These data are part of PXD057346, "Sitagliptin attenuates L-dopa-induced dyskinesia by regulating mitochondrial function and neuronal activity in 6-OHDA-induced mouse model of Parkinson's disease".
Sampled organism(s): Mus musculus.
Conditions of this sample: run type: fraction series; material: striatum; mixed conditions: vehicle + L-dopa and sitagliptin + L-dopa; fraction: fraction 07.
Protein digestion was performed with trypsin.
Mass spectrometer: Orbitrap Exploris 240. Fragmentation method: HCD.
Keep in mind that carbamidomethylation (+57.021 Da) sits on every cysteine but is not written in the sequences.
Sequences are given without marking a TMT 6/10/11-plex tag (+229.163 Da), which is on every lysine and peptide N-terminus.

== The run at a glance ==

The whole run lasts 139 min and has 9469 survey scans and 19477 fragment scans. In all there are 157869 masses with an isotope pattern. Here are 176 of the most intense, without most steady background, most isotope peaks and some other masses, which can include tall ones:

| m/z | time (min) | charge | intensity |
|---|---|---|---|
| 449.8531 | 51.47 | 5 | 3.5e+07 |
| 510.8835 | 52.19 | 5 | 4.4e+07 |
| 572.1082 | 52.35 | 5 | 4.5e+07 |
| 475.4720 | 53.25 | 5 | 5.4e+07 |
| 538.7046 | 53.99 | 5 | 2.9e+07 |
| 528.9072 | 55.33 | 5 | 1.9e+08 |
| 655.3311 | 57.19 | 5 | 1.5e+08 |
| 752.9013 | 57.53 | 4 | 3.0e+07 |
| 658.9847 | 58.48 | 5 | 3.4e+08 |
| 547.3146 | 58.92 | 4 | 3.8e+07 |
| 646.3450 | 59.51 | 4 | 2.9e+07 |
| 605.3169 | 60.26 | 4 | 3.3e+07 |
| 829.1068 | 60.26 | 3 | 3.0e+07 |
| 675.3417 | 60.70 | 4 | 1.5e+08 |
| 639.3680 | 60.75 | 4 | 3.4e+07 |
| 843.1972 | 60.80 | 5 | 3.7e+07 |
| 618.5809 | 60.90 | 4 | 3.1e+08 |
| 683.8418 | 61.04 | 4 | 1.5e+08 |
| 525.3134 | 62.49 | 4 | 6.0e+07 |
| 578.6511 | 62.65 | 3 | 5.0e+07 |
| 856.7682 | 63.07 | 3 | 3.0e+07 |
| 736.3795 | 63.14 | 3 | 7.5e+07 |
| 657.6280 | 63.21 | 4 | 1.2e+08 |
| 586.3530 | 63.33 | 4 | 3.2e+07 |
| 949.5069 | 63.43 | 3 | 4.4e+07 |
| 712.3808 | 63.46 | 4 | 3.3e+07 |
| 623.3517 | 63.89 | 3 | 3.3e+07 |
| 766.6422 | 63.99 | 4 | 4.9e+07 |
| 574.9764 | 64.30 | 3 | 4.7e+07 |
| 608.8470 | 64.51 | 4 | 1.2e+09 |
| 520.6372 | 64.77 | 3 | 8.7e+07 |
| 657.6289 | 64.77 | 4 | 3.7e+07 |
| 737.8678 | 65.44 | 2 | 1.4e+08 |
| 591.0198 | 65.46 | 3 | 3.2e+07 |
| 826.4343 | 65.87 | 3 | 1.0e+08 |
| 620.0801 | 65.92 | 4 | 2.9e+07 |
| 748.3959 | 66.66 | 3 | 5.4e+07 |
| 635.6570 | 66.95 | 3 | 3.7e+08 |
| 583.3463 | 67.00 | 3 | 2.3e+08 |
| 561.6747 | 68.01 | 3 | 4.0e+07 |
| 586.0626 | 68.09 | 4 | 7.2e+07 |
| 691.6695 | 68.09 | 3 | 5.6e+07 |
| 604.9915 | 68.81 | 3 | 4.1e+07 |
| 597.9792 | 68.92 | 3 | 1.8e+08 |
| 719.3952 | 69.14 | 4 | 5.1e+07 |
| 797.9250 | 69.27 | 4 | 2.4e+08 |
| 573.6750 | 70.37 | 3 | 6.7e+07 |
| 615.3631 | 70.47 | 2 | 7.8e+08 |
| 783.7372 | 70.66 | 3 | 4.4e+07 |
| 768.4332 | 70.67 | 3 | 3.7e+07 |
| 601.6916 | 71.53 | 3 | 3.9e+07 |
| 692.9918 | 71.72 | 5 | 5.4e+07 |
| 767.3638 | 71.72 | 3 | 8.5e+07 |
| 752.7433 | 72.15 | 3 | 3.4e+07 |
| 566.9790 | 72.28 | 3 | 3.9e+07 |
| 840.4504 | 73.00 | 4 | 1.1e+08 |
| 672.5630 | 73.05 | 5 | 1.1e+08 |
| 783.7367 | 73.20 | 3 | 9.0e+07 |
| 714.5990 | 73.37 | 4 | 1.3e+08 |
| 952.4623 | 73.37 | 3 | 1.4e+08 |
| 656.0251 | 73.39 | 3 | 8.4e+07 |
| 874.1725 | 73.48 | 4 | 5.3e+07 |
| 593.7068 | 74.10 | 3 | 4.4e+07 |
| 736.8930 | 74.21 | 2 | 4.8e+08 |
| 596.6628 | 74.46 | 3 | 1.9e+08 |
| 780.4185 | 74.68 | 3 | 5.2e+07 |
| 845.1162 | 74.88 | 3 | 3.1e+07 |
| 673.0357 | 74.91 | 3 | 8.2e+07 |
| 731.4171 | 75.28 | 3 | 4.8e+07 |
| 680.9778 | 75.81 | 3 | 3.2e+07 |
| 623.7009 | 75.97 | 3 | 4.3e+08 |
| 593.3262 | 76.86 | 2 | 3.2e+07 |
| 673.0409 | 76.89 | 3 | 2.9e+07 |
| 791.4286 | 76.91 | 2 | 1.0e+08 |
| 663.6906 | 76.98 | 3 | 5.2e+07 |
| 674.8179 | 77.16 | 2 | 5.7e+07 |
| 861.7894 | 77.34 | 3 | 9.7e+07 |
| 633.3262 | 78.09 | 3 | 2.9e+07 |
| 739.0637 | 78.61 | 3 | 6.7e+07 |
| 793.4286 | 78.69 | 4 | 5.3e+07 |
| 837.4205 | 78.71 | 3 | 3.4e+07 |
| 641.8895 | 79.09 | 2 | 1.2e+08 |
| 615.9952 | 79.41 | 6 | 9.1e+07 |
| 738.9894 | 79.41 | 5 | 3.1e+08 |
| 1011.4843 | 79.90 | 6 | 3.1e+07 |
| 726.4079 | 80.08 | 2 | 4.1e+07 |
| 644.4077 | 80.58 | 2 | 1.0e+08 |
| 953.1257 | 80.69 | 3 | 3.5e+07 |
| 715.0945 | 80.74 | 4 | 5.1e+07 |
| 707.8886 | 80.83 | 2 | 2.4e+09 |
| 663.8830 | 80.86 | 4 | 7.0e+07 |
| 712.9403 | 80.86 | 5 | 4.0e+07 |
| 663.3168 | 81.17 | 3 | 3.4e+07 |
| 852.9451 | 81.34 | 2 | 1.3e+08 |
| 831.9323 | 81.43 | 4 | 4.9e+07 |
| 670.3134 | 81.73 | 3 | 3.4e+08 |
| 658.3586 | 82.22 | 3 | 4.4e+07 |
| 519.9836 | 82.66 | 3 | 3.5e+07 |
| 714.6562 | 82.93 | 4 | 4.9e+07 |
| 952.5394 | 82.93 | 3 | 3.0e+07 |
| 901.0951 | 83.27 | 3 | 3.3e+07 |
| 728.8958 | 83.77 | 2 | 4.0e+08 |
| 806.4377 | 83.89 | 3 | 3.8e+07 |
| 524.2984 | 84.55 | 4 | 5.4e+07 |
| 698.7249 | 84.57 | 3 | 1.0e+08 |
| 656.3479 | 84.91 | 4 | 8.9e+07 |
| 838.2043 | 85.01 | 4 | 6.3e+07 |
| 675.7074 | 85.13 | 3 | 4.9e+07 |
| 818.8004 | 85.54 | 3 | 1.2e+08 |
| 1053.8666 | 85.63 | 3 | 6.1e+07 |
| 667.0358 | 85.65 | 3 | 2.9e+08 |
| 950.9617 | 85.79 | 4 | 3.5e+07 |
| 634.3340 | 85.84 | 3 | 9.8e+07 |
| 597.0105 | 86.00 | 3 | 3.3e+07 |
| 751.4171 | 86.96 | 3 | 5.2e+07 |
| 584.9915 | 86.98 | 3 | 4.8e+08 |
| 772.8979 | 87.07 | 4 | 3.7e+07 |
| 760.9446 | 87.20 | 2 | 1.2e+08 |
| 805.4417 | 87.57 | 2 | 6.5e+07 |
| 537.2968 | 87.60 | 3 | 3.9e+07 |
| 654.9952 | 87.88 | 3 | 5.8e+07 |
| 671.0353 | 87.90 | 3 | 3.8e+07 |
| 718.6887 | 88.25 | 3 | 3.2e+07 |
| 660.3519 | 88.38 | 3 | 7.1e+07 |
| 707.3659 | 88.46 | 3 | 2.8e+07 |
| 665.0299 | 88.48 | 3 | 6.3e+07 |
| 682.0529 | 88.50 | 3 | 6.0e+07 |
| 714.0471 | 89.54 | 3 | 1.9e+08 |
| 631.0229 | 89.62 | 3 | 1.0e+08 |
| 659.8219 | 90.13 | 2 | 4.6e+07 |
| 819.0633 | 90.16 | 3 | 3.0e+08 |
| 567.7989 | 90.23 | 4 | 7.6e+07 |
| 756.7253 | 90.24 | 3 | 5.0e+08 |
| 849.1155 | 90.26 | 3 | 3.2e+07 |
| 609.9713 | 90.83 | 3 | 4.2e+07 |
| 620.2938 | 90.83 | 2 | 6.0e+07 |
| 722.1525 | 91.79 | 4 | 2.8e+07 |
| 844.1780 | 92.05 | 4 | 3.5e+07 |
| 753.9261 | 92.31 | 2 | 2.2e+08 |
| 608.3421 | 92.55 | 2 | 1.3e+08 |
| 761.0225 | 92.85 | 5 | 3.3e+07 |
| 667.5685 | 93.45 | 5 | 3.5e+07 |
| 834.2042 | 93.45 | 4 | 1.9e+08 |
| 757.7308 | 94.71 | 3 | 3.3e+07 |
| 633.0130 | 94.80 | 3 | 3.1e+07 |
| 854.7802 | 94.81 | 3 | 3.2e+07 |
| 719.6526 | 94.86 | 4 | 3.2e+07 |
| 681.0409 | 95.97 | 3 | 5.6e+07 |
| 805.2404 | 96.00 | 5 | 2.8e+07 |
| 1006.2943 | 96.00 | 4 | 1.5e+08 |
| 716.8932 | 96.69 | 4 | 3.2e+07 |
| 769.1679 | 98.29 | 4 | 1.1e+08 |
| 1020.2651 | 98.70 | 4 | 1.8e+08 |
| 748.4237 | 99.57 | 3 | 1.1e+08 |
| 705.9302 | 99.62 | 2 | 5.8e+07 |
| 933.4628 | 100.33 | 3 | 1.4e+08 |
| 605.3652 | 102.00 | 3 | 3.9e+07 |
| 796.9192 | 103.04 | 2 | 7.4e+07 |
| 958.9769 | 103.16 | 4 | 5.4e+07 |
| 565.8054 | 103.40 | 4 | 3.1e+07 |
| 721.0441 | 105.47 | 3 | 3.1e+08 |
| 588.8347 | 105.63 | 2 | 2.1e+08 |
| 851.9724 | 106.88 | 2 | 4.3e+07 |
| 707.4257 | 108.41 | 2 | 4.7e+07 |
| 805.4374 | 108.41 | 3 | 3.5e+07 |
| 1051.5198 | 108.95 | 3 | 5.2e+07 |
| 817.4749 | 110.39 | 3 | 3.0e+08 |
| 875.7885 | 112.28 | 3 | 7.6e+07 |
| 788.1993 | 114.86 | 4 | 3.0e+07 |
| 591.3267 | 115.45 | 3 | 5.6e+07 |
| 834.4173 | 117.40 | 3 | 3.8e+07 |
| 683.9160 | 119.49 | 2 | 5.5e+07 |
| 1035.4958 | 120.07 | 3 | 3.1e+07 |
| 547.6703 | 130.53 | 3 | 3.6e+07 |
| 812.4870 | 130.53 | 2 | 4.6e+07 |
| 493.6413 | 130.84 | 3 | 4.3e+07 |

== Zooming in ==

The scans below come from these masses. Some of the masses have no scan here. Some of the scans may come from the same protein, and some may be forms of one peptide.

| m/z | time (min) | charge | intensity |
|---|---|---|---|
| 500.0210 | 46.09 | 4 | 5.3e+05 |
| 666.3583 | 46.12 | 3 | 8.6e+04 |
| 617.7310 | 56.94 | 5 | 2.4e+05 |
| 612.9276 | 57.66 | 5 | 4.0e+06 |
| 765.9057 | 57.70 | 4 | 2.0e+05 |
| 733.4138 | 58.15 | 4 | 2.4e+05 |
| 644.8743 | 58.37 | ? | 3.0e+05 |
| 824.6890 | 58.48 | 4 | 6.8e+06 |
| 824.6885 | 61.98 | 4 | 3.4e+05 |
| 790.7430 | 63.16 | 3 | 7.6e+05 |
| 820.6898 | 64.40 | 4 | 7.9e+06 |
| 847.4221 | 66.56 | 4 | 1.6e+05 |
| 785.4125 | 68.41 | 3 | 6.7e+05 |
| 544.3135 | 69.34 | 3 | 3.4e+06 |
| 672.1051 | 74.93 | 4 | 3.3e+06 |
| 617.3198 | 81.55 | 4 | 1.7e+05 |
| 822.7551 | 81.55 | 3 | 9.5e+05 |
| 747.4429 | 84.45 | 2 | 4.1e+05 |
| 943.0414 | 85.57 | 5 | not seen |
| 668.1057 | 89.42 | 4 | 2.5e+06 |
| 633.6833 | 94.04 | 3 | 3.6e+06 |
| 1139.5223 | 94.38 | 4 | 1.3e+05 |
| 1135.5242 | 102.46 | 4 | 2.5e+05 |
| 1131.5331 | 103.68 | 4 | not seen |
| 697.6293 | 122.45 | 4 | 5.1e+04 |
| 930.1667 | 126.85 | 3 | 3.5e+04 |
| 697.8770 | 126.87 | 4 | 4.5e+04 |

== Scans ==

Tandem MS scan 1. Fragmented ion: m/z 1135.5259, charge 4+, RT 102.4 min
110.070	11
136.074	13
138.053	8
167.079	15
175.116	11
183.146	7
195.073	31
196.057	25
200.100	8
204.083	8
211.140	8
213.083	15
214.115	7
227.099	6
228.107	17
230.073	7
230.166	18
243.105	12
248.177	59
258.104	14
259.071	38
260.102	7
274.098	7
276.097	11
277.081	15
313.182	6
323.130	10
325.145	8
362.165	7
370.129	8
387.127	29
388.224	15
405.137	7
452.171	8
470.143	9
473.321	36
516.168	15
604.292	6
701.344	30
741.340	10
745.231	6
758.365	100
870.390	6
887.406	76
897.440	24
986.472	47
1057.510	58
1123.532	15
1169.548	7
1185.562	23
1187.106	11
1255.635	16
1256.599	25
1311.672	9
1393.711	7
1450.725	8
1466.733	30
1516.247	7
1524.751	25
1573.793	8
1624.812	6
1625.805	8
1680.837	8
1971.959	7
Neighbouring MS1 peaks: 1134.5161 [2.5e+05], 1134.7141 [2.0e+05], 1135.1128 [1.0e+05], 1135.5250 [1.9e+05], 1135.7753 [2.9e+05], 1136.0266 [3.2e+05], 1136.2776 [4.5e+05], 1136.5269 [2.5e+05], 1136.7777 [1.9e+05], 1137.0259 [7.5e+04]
Assignments: immonium H = 110.070, immonium Y = 136.074, y1 = 175.116, tag ion = 230.166, DAS internal = 274.098, NVV internal = 313.182, VFD internal = 362.165, M[+15.9949]QE-H2O internal = 387.127, y3 = 388.224, M[+15.9949]QE internal = 405.137, y5 = 604.292, y6 = 701.344, y7-NH3 = 741.340, y7 = 758.365, y8 = 887.406, y9 = 986.472, y10 = 1057.510, y11 = 1185.562, y12 = 1256.599, y14 = 1466.733, y16 = 1624.812, y16 isotope = 1625.805
Proposed peptide: EM[+15.9949]QENDASMQNVVFDYLHATAFQGTPLAQAVEGPSENVR 65% or EMQENDASM[+15.9949]QNVVFDYLHATAFQGTPLAQAVEGPSENVR 25%
Localization is not certain.

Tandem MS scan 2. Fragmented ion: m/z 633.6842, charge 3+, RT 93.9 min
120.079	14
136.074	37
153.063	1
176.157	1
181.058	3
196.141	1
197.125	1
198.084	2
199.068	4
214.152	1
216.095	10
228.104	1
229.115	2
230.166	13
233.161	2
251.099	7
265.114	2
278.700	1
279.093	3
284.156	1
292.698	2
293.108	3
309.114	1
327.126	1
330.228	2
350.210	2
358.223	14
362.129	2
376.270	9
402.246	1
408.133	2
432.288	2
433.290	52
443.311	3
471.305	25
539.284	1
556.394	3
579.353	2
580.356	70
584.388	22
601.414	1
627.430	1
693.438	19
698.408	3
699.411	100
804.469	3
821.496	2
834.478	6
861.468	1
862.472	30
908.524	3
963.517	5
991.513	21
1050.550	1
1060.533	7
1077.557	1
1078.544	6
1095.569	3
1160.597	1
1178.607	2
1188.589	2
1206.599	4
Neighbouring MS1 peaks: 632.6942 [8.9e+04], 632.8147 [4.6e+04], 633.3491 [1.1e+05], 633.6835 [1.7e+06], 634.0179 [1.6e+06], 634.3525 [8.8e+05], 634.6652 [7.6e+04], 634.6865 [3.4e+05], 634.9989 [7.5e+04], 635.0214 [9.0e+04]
Assignments: immonium F = 120.079, immonium Y = 136.074, SQ-H2O internal = 198.084, SQ internal = 216.095, ID internal = 229.115, tag ion = 230.166, DY-CO internal = 251.099, YE-CO internal = 265.114, DY internal = 279.093, YE internal = 293.108, a1 = 330.228, b1 = 358.223, y1 = 376.270, DYE internal = 408.133, y2 = 433.290, a2 = 443.311, b2 = 471.305, a3 = 556.394, y3 = 580.356, b3 = 584.388, y4 = 693.438, b4 = 699.411, y5-NH3 = 804.469, y5 = 821.496, a5 = 834.478, b5 = 862.472, y6 = 908.524, a6 = 963.517, b6 = 991.513, a7 = 1050.550, b7-H2O = 1060.533, b7 = 1078.544, a8 = 1178.607, b8-H2O = 1188.589, b8 = 1206.599
Proposed peptide: QLIDYESQLFGK 99%

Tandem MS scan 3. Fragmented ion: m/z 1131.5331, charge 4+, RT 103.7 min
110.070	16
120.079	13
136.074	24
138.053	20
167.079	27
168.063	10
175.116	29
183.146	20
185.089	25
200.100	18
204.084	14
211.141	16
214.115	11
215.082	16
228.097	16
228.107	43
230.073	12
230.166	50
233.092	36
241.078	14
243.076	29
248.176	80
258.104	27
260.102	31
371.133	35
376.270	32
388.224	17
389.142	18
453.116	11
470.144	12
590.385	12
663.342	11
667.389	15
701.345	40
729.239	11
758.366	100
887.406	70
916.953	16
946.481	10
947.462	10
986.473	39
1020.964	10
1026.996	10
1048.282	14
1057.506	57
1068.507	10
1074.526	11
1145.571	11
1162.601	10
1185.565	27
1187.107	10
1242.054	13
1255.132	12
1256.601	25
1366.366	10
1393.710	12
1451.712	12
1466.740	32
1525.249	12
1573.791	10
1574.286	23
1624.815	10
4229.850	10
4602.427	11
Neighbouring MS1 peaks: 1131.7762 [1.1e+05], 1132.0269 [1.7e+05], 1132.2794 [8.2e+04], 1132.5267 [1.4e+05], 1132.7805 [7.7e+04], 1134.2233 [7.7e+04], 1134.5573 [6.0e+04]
Assignments: immonium H = 110.070, immonium F = 120.079, immonium Y = 136.074, y1 = 175.116, tag ion = 230.166, MQE-H2O internal = 371.133, y3 = 388.224, MQE internal = 389.142, y6 = 701.345, y7 = 758.366, y8 = 887.406, y9 = 986.473, y10 = 1057.506, y11 = 1185.565, y12 = 1256.601, y14 = 1466.740
Proposed peptide: EMQENDASMQNVVFDYLHATAFQGTPLAQAVEGPSENVR 90%

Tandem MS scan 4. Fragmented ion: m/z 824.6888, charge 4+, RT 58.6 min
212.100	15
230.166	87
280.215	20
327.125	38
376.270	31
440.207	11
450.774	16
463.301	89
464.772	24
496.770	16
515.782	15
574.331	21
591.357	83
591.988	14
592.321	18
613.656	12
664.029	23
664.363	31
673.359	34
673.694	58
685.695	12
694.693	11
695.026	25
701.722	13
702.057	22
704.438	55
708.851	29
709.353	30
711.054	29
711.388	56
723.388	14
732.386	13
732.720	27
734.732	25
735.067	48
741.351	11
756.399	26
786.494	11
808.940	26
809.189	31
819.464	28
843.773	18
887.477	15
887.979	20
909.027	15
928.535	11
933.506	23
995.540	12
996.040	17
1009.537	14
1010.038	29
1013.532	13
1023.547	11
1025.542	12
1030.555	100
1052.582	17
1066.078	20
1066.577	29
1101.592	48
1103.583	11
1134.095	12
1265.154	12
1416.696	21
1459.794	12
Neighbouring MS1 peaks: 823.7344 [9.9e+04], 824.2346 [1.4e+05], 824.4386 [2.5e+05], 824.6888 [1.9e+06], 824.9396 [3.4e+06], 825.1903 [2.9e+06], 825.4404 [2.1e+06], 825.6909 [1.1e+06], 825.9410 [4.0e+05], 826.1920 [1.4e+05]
Assignments: tag ion = 230.166, PND internal = 327.125, y1 = 376.270, PNDL internal = 440.207, y2 = 463.301, b4++ = 496.770, y7++ = 515.782, y3-NH3 = 574.331, y3 = 591.357, b12+++ = 694.693, b12+++ isotope = 695.026, y4 = 704.438, b13+++ = 732.386, b13+++ isotope = 732.720, y5 = 819.464, b4-CH4SO = 928.535, y6 = 933.506, y7-NH3 = 1013.532, y7 = 1030.555, y8 = 1101.592, b9-CH4SO = 1416.696
Proposed peptide: KM[+15.9949]EEVCGGDKPFLAPNDLQSK 99%

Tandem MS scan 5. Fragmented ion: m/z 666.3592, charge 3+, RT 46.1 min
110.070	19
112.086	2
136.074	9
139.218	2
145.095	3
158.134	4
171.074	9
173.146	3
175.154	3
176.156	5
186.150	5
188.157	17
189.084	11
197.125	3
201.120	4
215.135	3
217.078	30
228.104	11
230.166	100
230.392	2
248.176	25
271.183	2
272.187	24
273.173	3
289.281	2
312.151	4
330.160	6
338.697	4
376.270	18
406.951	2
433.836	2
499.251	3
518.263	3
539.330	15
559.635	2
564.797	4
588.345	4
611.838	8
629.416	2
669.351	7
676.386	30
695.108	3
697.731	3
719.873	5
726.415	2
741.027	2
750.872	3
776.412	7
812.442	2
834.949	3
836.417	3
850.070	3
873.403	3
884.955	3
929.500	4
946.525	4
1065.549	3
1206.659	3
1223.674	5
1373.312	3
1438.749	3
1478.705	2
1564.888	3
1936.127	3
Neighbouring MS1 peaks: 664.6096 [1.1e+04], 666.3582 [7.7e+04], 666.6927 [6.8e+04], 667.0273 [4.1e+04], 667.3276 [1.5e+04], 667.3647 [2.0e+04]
Assignments: immonium H = 110.070, immonium R-NH3 = 112.086, immonium Y = 136.074, tag ion = 230.166, DLT-H2O internal = 312.151, DLT internal = 330.160, y3++ = 338.697, y1 = 376.270, y2 = 539.330, y7++ = 611.838, y8++ = 669.351, y3 = 676.386, y9++ = 719.873, y10++ = 776.412, y5-NH3 = 929.500, y5 = 946.525, y9 = 1438.749
Proposed peptide: TDLTDYLNRHYK 99%

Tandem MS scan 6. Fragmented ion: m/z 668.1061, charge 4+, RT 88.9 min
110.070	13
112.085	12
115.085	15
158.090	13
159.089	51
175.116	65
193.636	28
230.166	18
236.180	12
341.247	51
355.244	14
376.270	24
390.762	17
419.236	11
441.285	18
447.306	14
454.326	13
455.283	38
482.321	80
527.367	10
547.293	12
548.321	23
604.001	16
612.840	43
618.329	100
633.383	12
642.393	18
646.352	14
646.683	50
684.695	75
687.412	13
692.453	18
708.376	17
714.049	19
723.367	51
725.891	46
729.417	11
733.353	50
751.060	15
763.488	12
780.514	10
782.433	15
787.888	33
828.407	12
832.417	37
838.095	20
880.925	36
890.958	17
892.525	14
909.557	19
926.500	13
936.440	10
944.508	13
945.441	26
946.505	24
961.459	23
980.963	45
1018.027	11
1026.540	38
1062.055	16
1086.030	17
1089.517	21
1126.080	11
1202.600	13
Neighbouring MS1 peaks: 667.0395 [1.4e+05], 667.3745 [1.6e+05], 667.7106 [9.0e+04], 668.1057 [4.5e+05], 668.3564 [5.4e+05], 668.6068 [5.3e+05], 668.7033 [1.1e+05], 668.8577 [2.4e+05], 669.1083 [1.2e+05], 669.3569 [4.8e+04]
Assignments: immonium R-NH3 = 112.085, y1-NH3 = 158.090, immonium W = 159.089, y1 = 175.116, b1++ = 193.636, tag ion = 230.166, b4++ = 355.244, b5++ = 390.762, y3 = 419.236, b6++ = 455.283, b2-NH3 = 482.321, y4 = 547.293, b7++ = 548.321, b8++ = 612.840, y5 = 618.329, b14+++ = 646.352, b15+++ = 684.695, b4-NH3 = 692.453, b16+++ = 708.376, y12++ = 723.367, b10-NH3++ = 725.891, y6 = 733.353, b17+++ = 751.060, b5-NH3 = 763.488, b5 = 780.514, b11-NH3++ = 782.433, y13++ = 787.888, y7 = 832.417, y14++ = 880.925, b6-NH3 = 892.525, b6 = 909.557, y15-H2O++ = 936.440, y15++ = 945.441, y8 = 961.459, y16++ = 980.963, b15-NH3++ = 1018.027, b15++ = 1026.540, b16++ = 1062.055, y18++ = 1086.030, y9 = 1089.517, b17++ = 1126.080, y10 = 1202.600
Proposed peptide: RIPLAEWESRIQEVDAQMLR 99%

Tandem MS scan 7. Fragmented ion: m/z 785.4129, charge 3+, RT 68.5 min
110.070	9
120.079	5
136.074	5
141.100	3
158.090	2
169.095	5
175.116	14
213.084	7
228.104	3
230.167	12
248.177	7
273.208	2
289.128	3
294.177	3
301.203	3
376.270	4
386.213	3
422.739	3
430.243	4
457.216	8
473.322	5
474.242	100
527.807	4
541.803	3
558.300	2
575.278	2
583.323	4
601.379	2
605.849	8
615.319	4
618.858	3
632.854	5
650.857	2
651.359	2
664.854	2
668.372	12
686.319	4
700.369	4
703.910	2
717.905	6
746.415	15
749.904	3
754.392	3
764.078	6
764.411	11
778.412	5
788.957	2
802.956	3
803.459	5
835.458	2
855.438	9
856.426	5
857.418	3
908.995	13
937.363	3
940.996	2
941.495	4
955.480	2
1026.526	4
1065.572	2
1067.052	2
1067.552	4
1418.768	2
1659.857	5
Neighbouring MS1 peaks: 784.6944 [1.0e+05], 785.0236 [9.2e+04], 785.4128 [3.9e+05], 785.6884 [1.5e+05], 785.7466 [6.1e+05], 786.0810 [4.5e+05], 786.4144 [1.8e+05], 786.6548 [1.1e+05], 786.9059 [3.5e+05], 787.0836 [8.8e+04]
Assignments: PA-CO internal = 141.100, y1-NH3 = 158.090, PA internal = 169.095, y1 = 175.116, PD internal = 213.084, tag ion = 230.167, a1 = 273.208, y2-NH3 = 289.128, b1 = 301.203, b5++ = 386.213, b2 = 430.243, y4-NH3 = 457.216, y4 = 474.242, b8++ = 541.803, b3 = 558.300, b4 = 615.319, b10++ = 664.854, y6 = 686.319, b11++ = 700.369, b12++ = 749.904, b5-NH3 = 754.392, precursor-CH4SO+++ = 764.078, precursor-CH4SO+++ isotope = 764.411, b13++ = 778.412, b6-NH3 = 855.438, y8 = 856.426, b16++ = 940.996, b16++ isotope = 941.495, y9 = 955.480, y10 = 1026.526, b8-NH3 = 1065.572, y14-CH4SO = 1418.768
Proposed peptide: AEQGRTPLM[+15.9949]VAVGLPDPAMR 99%

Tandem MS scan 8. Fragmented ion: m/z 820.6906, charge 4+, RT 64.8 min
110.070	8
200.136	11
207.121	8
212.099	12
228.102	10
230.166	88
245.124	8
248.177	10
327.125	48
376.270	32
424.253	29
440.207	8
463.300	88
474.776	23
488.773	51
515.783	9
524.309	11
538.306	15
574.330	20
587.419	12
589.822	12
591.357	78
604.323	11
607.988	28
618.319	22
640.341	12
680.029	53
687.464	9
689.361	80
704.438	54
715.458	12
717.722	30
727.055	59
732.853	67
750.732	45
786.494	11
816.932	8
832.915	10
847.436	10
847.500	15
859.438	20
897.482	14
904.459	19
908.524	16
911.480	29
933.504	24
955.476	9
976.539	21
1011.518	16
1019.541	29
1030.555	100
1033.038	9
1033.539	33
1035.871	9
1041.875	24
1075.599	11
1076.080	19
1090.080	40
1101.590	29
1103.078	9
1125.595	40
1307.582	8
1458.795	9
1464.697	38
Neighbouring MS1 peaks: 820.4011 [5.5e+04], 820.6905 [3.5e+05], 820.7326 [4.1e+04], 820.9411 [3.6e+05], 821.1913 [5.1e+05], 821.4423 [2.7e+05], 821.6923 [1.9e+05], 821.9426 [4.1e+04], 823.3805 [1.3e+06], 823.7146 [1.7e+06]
Against scan 4, this peptide measures about 15.99 Da lighter. Recurring here: scan 4's y1, y2, y3, y4, y6, y7, y7++ and y8. Moved by the same mass, divided by the ion's charge: that scan's b4++ to 488.773, b12+++ to 689.361, b13+++ to 727.055.
Assignments: PN internal = 212.099, tag ion = 230.166, PF internal = 245.124, PND internal = 327.125, y1 = 376.270, b3++ = 424.253, PNDL internal = 440.207, y2 = 463.300, b4++ = 488.773, y7++ = 515.783, b5++ = 538.306, y3-NH3 = 574.330, b1 = 587.419, y3 = 591.357, b10+++ = 607.988, b6++ = 618.319, b11+++ = 640.341, b12+++ = 689.361, y4 = 704.438, KPFL internal = 715.458, b13+++ = 727.055, b9++ = 732.853, b14+++ = 750.732, b3 = 847.500, b17+++ = 859.438, y12++ = 908.524, b10++ = 911.480, y6 = 933.504, b4 = 976.539, y7 = 1030.555, b12++ = 1033.539, b5 = 1075.599, b13++ = 1090.080, y8 = 1101.590, y16++ = 1103.078, b14++ = 1125.595, y11 = 1458.795, b9 = 1464.697
Proposed peptide: KMEEVCGGDKPFLAPNDLQSK 99%

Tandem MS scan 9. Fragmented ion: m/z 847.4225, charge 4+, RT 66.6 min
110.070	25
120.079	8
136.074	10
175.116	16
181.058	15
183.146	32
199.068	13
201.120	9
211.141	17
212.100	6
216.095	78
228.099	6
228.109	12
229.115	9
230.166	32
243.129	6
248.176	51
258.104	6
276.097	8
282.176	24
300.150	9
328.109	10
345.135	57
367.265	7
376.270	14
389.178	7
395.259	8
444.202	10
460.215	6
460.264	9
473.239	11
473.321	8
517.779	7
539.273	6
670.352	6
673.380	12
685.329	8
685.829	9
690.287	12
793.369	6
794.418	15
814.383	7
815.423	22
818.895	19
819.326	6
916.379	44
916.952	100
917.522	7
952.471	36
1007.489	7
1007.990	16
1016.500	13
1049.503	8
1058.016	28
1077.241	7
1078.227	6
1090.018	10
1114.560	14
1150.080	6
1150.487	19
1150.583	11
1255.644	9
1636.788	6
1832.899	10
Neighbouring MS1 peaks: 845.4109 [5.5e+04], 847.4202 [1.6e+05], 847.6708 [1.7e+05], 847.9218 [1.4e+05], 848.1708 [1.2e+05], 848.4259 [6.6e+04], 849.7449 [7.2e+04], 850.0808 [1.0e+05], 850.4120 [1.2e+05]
Assignments: immonium H = 110.070, y1 = 175.116, tag ion = 230.166, y5 = 473.239, y7 = 690.287, y16-H2O++ = 793.369, y8 = 819.326, y9 = 916.379, y11 = 1150.487
Proposed peptide: SQEVLEGAPLALM[+15.9949]QAPVGLSPHPEGCPGSGR 60%

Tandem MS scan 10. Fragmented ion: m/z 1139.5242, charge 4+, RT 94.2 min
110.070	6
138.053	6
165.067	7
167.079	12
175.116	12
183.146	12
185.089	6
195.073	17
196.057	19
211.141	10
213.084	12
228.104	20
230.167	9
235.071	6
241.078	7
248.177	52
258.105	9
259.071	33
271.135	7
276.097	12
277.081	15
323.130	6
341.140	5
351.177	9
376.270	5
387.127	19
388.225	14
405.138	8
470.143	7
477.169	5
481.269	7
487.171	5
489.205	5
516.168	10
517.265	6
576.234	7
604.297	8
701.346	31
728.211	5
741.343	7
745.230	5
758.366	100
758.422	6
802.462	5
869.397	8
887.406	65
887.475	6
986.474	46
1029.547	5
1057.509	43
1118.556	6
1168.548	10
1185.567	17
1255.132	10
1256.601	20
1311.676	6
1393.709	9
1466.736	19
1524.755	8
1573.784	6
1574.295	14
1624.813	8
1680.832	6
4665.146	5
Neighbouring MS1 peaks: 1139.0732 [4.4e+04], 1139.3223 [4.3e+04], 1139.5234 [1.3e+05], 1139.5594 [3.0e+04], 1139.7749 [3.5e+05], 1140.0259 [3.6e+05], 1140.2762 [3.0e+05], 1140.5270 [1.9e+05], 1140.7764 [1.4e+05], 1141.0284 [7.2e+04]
Compared with scan 3, this peptide measures about 31.96 Da heavier. Recurring here: that scan's y6, y7, y8, y9, y10, y11, y12 and y14.
Assignments: immonium H = 110.070, PS-H2O internal = 167.079, y1 = 175.116, PL-CO internal = 183.146, PS internal = 185.089, PL internal = 211.141, tag ion = 230.167, SM[+15.9949] internal = 235.071, QE internal = 258.105, AQA internal = 271.135, M[+15.9949]Q internal = 276.097, y6++ = 351.177, M[+15.9949]QE-H2O internal = 387.127, y3 = 388.225, M[+15.9949]QE internal = 405.138, SM[+15.9949]QN internal = 477.169, PLAQA internal = 481.269, QEND internal = 487.171, M[+15.9949]QNV internal = 489.205, y4 = 517.265, y5 = 604.297, y6 = 701.346, y7-NH3 = 741.343, y7 = 758.366, y8-H2O = 869.397, y8 = 887.406, y9 = 986.474, y10 = 1057.509, y11-NH3 = 1168.548, y11 = 1185.567, y12 = 1256.601, y14 = 1466.736, y16 = 1624.813
Proposed peptide: EM[+15.9949]QENDASM[+15.9949]QNVVFDYLHATAFQGTPLAQAVEGPSENVR 90%

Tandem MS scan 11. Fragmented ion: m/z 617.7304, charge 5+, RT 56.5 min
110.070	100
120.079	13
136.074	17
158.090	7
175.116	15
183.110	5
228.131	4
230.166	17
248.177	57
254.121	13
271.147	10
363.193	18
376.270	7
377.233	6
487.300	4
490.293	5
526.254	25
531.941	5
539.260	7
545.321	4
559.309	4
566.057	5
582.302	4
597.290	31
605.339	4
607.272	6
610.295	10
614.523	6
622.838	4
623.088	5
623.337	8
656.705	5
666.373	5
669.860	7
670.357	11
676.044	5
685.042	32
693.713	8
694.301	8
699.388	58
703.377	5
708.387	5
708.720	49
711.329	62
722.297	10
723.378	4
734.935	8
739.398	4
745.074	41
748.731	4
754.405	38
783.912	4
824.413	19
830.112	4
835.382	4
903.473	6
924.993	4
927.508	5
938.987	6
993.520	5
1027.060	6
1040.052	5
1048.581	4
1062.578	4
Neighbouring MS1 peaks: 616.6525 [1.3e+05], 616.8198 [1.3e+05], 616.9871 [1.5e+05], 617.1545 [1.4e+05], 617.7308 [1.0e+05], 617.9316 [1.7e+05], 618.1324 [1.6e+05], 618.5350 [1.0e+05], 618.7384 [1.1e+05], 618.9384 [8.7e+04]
Assignments: immonium H = 110.070, immonium Y = 136.074, y1-NH3 = 158.090, y1 = 175.116, LN internal = 228.131, tag ion = 230.166, y3 = 363.193, EK internal = 487.300, y4 = 526.254, y5 = 597.290, b15+++ = 685.042, y6-NH3 = 694.301, b16+++ = 708.720, y6 = 711.329, b17+++ = 754.405, y7 = 824.413, b19+++ = 830.112, y16-H2O++ = 993.520, b15++ = 1027.060, b16++ = 1062.578
Proposed peptide: NRPGNALEKEVESIGAHLNAYSTR 90%

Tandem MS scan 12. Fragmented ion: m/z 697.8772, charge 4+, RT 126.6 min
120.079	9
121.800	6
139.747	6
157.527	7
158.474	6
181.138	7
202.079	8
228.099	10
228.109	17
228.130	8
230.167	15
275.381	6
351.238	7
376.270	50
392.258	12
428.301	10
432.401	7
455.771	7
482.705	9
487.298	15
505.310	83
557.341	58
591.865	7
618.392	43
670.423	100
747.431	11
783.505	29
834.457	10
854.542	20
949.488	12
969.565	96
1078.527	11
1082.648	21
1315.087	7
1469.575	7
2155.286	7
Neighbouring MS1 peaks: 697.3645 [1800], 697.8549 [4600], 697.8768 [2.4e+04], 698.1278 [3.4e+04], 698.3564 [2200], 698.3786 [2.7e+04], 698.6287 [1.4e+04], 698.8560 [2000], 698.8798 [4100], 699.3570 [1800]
Assignments: NS internal = 202.079, VQ internal = 228.130, tag ion = 230.167, y1 = 376.270, b2 = 428.301, y2-H2O = 487.298, y2 = 505.310, b3 = 557.341, y3 = 618.392, b4 = 670.423, y4 = 747.431, b5 = 783.505, y5 = 834.457, b6 = 854.542, y6 = 949.488, b7 = 969.565, y7 = 1078.527, b8 = 1082.648
Proposed peptide: VVELLADIVQNSSLEDSQ[+0.9840]IEK 99%

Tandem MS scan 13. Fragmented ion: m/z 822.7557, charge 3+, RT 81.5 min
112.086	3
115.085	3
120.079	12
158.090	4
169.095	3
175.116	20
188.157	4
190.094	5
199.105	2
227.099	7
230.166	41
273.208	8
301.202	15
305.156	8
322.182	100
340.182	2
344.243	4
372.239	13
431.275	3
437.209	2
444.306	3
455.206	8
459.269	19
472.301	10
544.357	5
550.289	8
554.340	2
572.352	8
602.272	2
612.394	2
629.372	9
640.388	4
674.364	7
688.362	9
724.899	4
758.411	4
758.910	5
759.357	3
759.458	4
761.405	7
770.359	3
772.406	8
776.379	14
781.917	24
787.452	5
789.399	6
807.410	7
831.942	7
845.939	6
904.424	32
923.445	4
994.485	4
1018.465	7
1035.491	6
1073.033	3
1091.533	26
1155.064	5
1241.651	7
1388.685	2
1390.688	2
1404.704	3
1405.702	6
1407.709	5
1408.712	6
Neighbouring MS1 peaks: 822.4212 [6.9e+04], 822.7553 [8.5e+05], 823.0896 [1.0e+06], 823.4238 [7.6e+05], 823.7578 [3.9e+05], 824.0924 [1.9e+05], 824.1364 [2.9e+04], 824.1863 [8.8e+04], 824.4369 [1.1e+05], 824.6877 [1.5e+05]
Assignments: immonium R-NH3 = 112.086, immonium F = 120.079, y1-NH3 = 158.090, PA internal = 169.095, y1 = 175.116, PE-CO internal = 199.105, PE internal = 227.099, tag ion = 230.166, a1 = 273.208, b1 = 301.202, y2-NH3 = 305.156, y2 = 322.182, PEL internal = 340.182, a2 = 344.243, b2 = 372.239, a3 = 431.275, y3 = 437.209, NK-CO internal = 444.306, PELD internal = 455.206, b3 = 459.269, NK internal = 472.301, a4 = 544.357, y4 = 550.289, b4-H2O = 554.340, b4 = 572.352, PELDF internal = 602.272, b5 = 629.372, NKPA internal = 640.388, b9++ = 688.362, y10++ = 724.899, y6-NH3 = 759.357, a6 = 761.405, b11++ = 772.406, y6 = 776.379, y11++ = 781.917, b6 = 789.399, b12++ = 845.939, b7 = 904.424, y7 = 923.445, y8 = 994.485, b8 = 1018.465, b16++ = 1073.033, y9 = 1091.533
Proposed peptide: AASLGCN[+0.9840]NKPAFPELDFR 99%

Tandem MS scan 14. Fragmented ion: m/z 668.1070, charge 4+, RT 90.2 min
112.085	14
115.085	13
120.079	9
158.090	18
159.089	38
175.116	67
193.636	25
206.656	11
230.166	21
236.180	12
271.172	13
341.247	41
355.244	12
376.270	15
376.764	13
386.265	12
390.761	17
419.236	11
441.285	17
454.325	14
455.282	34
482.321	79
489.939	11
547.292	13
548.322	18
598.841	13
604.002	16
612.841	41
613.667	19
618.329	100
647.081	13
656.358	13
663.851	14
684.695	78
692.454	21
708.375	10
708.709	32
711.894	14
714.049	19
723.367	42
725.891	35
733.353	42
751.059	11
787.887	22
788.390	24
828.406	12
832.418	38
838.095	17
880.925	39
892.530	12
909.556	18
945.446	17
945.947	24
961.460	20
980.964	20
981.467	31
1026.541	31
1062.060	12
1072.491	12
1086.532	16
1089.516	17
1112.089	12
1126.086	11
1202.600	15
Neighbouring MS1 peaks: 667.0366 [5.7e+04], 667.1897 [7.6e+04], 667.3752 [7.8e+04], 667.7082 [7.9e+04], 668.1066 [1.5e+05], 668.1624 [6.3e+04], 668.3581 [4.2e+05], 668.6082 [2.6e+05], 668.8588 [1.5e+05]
Same precursor as scan 6. Recurring here: that scan's y8, y9, y10, y12++, y13++, y14++, y15++ and y16++.
Assignments: immonium R-NH3 = 112.085, y1-NH3 = 158.090, immonium W = 159.089, y1 = 175.116, b1++ = 193.636, tag ion = 230.166, y2-NH3 = 271.172, b4++ = 355.244, b1 = 386.265, b5++ = 390.761, y3 = 419.236, b6++ = 455.282, b2-NH3 = 482.321, b10+++ = 489.939, y4 = 547.292, b7++ = 548.322, b8++ = 612.841, y5 = 618.329, b9++ = 656.358, precursor-NH3++++ = 663.851, b15+++ = 684.695, b4-NH3 = 692.454, b16+++ = 708.375, y12++ = 723.367, b10-NH3++ = 725.891, y6 = 733.353, b17+++ = 751.059, y13++ = 787.887, y13++ isotope = 788.390, y7 = 832.418, y14++ = 880.925, b6-NH3 = 892.530, b6 = 909.556, y15++ = 945.446, y15++ isotope = 945.947, y8 = 961.460, y16++ = 980.964, y16++ isotope = 981.467, b15++ = 1026.541, b16++ = 1062.060, y9-NH3 = 1072.491, y9 = 1089.516, b17++ = 1126.086, y10 = 1202.600
Proposed peptide: RIPLAEWESRIQEVDAQMLR 99%

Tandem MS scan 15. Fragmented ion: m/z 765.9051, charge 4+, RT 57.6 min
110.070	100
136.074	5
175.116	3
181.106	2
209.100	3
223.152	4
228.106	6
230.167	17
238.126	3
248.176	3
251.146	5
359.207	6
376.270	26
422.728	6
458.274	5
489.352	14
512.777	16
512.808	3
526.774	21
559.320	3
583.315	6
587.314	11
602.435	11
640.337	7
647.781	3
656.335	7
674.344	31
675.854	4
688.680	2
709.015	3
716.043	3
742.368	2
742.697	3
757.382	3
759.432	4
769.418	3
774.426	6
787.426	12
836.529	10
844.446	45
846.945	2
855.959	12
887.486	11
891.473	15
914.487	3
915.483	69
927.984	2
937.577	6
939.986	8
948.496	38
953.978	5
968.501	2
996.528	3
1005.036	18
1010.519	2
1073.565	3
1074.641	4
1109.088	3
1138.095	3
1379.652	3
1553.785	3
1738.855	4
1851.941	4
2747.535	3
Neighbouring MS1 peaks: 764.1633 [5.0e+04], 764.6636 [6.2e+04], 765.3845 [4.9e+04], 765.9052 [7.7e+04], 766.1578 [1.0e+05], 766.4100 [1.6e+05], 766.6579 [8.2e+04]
Assignments: immonium H = 110.070, immonium Y = 136.074, AH-CO internal = 181.106, AH internal = 209.100, HL-CO internal = 223.152, tag ion = 230.167, HL internal = 251.146, b1 = 359.207, y1 = 376.270, b2 = 458.274, y2 = 489.352, b8++ = 526.774, a3 = 559.320, b9++ = 583.315, b3 = 587.314, y3 = 602.435, b10++ = 640.337, b4-H2O = 656.335, b4 = 674.344, b11++ = 675.854, y16+++ = 716.043, b18+++ = 742.368, b18+++ isotope = 742.697, b12++ = 757.382, a5 = 759.432, b5-H2O = 769.418, y11++ = 774.426, b5 = 787.426, y5 = 836.529, b6 = 844.446, y12-H2O++ = 846.945, y12++ = 855.959, a7 = 887.486, y13++ = 891.473, b7 = 915.483, y6 = 937.577, y14-NH3++ = 939.986, y14++ = 948.496, y15-NH3++ = 996.528, y15++ = 1005.036, y16++ = 1073.565, y7 = 1074.641, y17++ = 1109.088
Proposed peptide: EVESIGAHLNAYSTREHTAYLIK 99%

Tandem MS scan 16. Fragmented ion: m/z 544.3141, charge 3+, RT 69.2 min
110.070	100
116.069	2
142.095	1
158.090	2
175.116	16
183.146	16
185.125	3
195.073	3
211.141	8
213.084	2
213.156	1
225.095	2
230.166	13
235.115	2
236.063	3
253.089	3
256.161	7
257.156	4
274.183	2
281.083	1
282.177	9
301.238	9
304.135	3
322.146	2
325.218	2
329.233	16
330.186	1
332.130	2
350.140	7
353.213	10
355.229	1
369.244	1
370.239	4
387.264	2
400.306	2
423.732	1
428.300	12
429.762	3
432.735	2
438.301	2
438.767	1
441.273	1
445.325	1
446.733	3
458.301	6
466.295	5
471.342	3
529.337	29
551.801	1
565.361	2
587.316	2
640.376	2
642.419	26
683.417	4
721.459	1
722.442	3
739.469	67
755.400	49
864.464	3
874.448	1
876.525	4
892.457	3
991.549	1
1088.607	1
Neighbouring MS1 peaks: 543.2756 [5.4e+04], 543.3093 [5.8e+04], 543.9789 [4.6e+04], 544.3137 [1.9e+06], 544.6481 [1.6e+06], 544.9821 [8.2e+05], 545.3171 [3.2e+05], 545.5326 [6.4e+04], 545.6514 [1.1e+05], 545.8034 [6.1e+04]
Assignments: immonium H = 110.070, y1-NH3 = 158.090, y1 = 175.116, PL-CO internal = 183.146, LA internal = 185.125, PL internal = 211.141, DP internal = 213.084, LV internal = 213.156, DH-CO internal = 225.095, tag ion = 230.166, HP internal = 235.115, DH internal = 253.089, LAA internal = 256.161, y2-NH3 = 257.156, y2 = 274.183, PLA internal = 282.177, a1 = 301.238, b1 = 329.233, PDH internal = 350.140, PLAA internal = 353.213, AALV internal = 355.229, LAAL internal = 369.244, y7++ = 370.239, y3 = 387.264, a2 = 400.306, b2 = 428.300, y8++ = 438.767, y4-NH3 = 441.273, b6++ = 446.733, y4 = 458.301, PLAAL internal = 466.295, y5 = 529.337, b8++ = 551.801, PLAALV internal = 565.361, b9++ = 587.316, b4 = 640.376, y6 = 642.419, y7-NH3 = 722.442, y7 = 739.469, b5 = 755.400, a6 = 864.464, b6-H2O = 874.448, y8 = 876.525, b6 = 892.457, y9 = 991.549, y10 = 1088.607
Proposed peptide: VVDPDHPLAALVR 99%

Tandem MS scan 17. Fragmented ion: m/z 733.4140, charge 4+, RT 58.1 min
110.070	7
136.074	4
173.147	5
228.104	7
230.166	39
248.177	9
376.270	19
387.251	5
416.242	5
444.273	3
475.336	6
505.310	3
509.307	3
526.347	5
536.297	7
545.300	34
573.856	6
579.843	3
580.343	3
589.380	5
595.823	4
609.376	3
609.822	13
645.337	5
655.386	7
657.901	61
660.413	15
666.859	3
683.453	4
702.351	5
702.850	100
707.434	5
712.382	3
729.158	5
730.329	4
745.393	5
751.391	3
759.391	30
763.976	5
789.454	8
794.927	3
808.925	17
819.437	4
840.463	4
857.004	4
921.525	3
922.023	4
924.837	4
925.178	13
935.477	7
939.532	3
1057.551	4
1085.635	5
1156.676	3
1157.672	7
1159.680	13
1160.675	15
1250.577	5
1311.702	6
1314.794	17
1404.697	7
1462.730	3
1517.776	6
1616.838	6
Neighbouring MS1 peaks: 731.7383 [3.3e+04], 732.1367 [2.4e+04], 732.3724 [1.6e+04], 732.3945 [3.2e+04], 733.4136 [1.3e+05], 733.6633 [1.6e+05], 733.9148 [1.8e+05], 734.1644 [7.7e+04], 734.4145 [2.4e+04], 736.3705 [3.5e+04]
Assignments: tag ion = 230.166, y1 = 376.270, b2++ = 387.251, b1 = 416.242, b3++ = 444.273, y2 = 475.336, PAK internal = 526.347, b5-H2O++ = 536.297, b5++ = 545.300, y6++ = 573.856, y3 = 589.380, y7++ = 609.376, b6++ = 609.822, b7++ = 645.337, PAKE internal = 655.386, y8++ = 657.901, y4 = 660.413, b8++ = 702.850, y9++ = 707.434, precursor-NH3++++ = 729.158, b9++ = 759.391, y10++ = 763.976, y5 = 789.454, b10++ = 808.925, b16+++ = 819.437, PAKEAN internal = 840.463, y12++ = 857.004, y13++ = 921.525, y13++ isotope = 922.023, y8 = 1314.794, b8 = 1404.697, b9 = 1517.776, b10 = 1616.838
Proposed peptide: WKNSDEADLVPAKEANVK 99%

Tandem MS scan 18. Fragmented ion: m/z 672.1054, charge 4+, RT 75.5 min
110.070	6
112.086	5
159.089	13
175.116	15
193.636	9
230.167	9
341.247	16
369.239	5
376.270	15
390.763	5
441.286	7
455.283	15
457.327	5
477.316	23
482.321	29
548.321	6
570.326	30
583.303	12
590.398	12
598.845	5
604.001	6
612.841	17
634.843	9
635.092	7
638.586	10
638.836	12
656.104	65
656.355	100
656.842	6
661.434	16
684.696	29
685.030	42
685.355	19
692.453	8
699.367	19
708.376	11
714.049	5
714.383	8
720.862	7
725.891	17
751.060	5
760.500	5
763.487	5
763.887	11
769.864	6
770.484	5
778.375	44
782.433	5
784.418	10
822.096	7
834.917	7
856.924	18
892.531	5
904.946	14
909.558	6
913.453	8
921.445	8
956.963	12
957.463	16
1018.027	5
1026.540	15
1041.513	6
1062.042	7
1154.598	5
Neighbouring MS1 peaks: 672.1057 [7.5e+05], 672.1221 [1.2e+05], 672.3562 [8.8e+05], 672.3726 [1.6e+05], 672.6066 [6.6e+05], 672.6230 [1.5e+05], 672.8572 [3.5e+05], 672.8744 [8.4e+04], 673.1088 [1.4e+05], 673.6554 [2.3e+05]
Compared with scan 14, the neutral mass is about 15.99 Da heavier. Shared peaks include that scan's b7++, b8++, b9++, b15++, b15+++, b16+++, b17+++ and y1.
Assignments: immonium R-NH3 = 112.086, immonium W = 159.089, y1 = 175.116, b1++ = 193.636, tag ion = 230.167, b5++ = 390.763, b6++ = 455.283, b2-NH3 = 482.321, b7++ = 548.321, y5-CH4SO = 570.326, b8++ = 612.841, precursor-CH4SO++++ = 656.104, b9++ = 656.355, b15+++ = 684.696, b15+++ isotope = 685.030, y6-CH4SO = 685.355, b4-NH3 = 692.453, b16+++ = 708.376, b10-NH3++ = 725.891, b17+++ = 751.060, b5-NH3 = 763.487, b11-NH3++ = 782.433, y7-CH4SO = 784.418, b6-NH3 = 892.531, b6 = 909.558, b15-NH3++ = 1018.027, b15++ = 1026.540, y9-CH4SO = 1041.513, y10-CH4SO = 1154.598
Proposed peptide: RIPLAEWESRIQEVDAQM[+15.9949]LR 99%

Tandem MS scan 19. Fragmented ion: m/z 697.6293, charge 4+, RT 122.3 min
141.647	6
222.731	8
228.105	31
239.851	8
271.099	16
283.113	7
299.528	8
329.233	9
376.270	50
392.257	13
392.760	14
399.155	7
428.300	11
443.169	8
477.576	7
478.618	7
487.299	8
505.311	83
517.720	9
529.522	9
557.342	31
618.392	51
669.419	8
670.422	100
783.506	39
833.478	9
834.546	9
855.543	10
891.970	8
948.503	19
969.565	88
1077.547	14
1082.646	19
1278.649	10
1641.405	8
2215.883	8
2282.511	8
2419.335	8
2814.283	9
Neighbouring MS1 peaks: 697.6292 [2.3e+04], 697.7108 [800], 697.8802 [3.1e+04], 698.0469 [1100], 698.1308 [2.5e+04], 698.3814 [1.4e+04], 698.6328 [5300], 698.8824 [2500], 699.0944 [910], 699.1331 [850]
Compared with scan 12, this peptide measures about 0.99 Da lighter. Recurring here: that scan's b3, b4, b5, b7, b8, y1, y2 and y3. Moved by the same mass: that scan's y5 to 833.478, y6 to 948.503, y7 to 1077.547.
Assignments: b1 = 329.233, y1 = 376.270, b2 = 428.300, y2-H2O = 487.299, y2 = 505.311, b3 = 557.342, y3 = 618.392, b4 = 670.422, b5 = 783.506, y5 = 833.478, y6 = 948.503, b7 = 969.565, y7 = 1077.547, b8 = 1082.646
Proposed peptide: VVELLADIVQNSSLEDSQIEK 99%

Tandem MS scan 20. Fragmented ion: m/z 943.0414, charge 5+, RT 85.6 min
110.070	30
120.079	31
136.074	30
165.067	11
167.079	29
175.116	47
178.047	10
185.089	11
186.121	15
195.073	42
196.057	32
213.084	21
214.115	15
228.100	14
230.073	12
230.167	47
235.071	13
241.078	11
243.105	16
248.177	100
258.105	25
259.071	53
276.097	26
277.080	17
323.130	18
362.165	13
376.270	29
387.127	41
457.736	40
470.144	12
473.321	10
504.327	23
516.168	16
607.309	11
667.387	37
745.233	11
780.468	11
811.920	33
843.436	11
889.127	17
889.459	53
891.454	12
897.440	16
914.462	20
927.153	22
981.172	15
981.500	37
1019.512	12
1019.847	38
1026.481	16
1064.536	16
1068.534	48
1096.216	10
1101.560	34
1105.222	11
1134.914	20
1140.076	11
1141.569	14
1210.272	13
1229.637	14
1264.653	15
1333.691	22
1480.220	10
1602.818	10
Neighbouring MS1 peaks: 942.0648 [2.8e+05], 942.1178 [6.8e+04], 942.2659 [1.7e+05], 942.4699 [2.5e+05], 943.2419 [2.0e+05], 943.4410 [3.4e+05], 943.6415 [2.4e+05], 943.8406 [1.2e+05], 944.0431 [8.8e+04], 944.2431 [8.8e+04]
Assignments: immonium H = 110.070, immonium F = 120.079, immonium Y = 136.074, y1 = 175.116, tag ion = 230.167, VFD internal = 362.165, y8++ = 457.736, y11++ = 607.309, y15++ = 811.920, y8-NH3 = 897.440, y8 = 914.462, y19-H2O++ = 1019.512, y9-NH3 = 1026.481, y30+++ = 1096.216, y22-NH3++ = 1141.569
Proposed peptide: EM[+15.9949]QENDASM[+15.9949]QNVVFDYLHATAFQGTPLAQAVEGPSENVRR 60%

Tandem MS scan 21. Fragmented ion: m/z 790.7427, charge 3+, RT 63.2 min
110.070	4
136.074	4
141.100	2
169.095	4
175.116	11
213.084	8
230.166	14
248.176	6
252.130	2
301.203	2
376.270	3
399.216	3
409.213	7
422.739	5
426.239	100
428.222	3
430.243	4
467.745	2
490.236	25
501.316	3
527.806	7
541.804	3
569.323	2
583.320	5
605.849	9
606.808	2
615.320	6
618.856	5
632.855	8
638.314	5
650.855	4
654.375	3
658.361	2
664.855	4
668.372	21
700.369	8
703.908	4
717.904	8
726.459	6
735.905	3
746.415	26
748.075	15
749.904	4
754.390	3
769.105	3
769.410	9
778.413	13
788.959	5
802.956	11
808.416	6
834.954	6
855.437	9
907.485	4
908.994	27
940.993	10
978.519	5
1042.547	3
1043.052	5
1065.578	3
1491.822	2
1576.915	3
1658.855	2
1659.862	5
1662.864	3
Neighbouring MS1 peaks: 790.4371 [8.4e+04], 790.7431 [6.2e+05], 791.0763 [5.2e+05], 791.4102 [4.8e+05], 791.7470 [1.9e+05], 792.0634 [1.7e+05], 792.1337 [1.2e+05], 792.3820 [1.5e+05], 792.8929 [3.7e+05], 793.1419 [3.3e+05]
Relative to scan 7, the neutral mass is about 15.99 Da heavier. Shared peaks include that scan's b4, b8++, b10++, b11++, b12++, b13++, b16++ and y1. Shifted by that mass: scan 7's y4 to 490.236.
Assignments: y1 = 175.116, tag ion = 230.166, b1 = 301.203, y4-CH4SO = 426.239, b6-NH3++ = 428.222, b2 = 430.243, y4 = 490.236, b8++ = 541.804, b9-NH3++ = 606.808, b4 = 615.320, y6-CH4SO = 638.314, b10++ = 664.855, b11++ = 700.369, b12++ = 749.904, b5-NH3 = 754.390, b13-H2O++ = 769.410, b13++ = 778.413, y8-CH4SO = 808.416, b14++ = 834.954, b6-NH3 = 855.437, y9-CH4SO = 907.485, b16++ = 940.993, y10-CH4SO = 978.519, b8-NH3 = 1065.578, b13-CH4SO = 1491.822
Proposed peptide: AEQGRTPLM[+15.9949]VAVGLPDPAM[+15.9949]R 99%

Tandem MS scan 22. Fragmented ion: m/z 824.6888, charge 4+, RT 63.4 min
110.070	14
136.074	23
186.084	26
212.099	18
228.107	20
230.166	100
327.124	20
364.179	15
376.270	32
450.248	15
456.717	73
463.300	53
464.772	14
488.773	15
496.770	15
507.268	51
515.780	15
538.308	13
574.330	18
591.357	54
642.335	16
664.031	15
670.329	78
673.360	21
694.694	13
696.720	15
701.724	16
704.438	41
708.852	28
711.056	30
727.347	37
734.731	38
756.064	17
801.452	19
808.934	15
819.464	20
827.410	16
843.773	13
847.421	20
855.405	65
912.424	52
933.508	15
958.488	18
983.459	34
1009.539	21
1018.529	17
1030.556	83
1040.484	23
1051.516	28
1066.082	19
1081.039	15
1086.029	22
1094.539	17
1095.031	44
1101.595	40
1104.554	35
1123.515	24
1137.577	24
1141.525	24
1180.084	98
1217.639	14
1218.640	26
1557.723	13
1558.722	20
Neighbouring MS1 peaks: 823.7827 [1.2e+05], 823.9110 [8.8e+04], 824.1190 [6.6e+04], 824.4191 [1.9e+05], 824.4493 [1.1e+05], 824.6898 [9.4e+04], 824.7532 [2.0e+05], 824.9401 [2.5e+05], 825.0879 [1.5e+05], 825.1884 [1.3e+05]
The same precursor as scan 4, but 5 min later. Shared peaks include scan 4's y2, y3, y4, y5, y6, y7, y7++ and y8.
Assignments: tag ion = 230.166, PND internal = 327.124, y1 = 376.270, y2 = 463.300, b4++ = 496.770, y7-NH3++ = 507.268, y7++ = 515.780, y3-NH3 = 574.330, y3 = 591.357, b12+++ = 694.694, y4 = 704.438, b14+++ = 756.064, y5-H2O = 801.452, y5 = 819.464, y6 = 933.508, y7 = 1030.556, y8 = 1101.595
Proposed peptide: KM[+15.9949]EEVCGGDKPFLAPNDLQSK 99%

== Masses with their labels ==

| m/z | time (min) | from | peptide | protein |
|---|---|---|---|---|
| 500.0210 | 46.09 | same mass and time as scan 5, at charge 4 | TDLTDYLNRHYK | Uqcrc1 |
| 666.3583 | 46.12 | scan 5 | TDLTDYLNRHYK | Uqcrc1 |
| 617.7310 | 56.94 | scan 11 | NRPGNALEKEVESIGAHLNAYSTR | Uqcrc1 |
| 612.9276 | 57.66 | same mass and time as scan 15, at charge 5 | EVESIGAHLNAYSTREHTAYLIK | Uqcrc1 |
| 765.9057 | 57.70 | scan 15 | EVESIGAHLNAYSTREHTAYLIK | Uqcrc1 |
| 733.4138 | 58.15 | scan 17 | WKNSDEADLVPAKEANVK | Cbx1 |
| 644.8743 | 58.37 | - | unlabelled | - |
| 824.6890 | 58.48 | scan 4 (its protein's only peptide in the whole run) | KM[+15.9949]EEVCGGDKPFLAPNDLQSK | Atl1 (rests on one peptide) |
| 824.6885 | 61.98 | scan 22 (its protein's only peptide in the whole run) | KM[+15.9949]EEVCGGDKPFLAPNDLQSK | Atl1 (rests on one peptide) |
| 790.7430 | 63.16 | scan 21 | AEQGRTPLM[+15.9949]VAVGLPDPAM[+15.9949]R | Ankrd63 |
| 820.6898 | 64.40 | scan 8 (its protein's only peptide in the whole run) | KMEEVCGGDKPFLAPNDLQSK | Atl1 (rests on one peptide) |
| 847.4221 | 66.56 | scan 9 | SQEVLEGAPLALM[+15.9949]QAPVGLSPHPEGCPGSGR (uncertain) | Ankrd63, if the peptide is right |
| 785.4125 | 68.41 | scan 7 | AEQGRTPLM[+15.9949]VAVGLPDPAMR | Ankrd63 |
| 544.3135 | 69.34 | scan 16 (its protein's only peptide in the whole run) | VVDPDHPLAALVR | Sfswap (rests on one peptide) |
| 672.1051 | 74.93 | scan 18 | RIPLAEWESRIQEVDAQM[+15.9949]LR | Uqcrc1 |
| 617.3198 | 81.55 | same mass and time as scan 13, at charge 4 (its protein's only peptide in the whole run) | AASLGCN[+0.9840]NKPAFPELDFR | Mb21d2 (rests on one peptide) |
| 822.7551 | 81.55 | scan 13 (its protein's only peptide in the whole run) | AASLGCN[+0.9840]NKPAFPELDFR | Mb21d2 (rests on one peptide) |
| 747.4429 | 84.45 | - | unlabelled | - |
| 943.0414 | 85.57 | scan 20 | EM[+15.9949]QENDASM[+15.9949]QNVVFDYLHATAFQGTPLAQAVEGPSENVRR (uncertain) | Uqcrc1, if the peptide is right |
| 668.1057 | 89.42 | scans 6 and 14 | RIPLAEWESRIQEVDAQMLR | Uqcrc1 |
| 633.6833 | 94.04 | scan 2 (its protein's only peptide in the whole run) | QLIDYESQLFGK | Dusp14 (rests on one peptide) |
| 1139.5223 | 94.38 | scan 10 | EM[+15.9949]QENDASM[+15.9949]QNVVFDYLHATAFQGTPLAQAVEGPSENVR | Uqcrc1 |
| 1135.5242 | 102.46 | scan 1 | EM[+15.9949]QENDASMQNVVFDYLHATAFQGTPLAQAVEGPSENVR (site uncertain) | Uqcrc1 |
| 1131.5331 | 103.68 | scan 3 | EMQENDASMQNVVFDYLHATAFQGTPLAQAVEGPSENVR | Uqcrc1 |
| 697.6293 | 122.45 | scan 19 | VVELLADIVQNSSLEDSQIEK | Uqcrc1 |
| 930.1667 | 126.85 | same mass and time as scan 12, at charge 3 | VVELLADIVQNSSLEDSQ[+0.9840]IEK | Uqcrc1 |
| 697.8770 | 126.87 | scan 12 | VVELLADIVQNSSLEDSQ[+0.9840]IEK | Uqcrc1 |

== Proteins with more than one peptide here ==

- Scans 1, 3, 5, 6, 10, 11, 12, 14, 15, 18 and 19: 6 peptides of Cytochrome b-c1 complex subunit 1, mitochondrial (Uqcrc1, Q9CZ13). These scans cover residues 103-134, 143-163, 171-209, 214-225 and 423-442 of its 480 residues. Scan 20 may belong here too.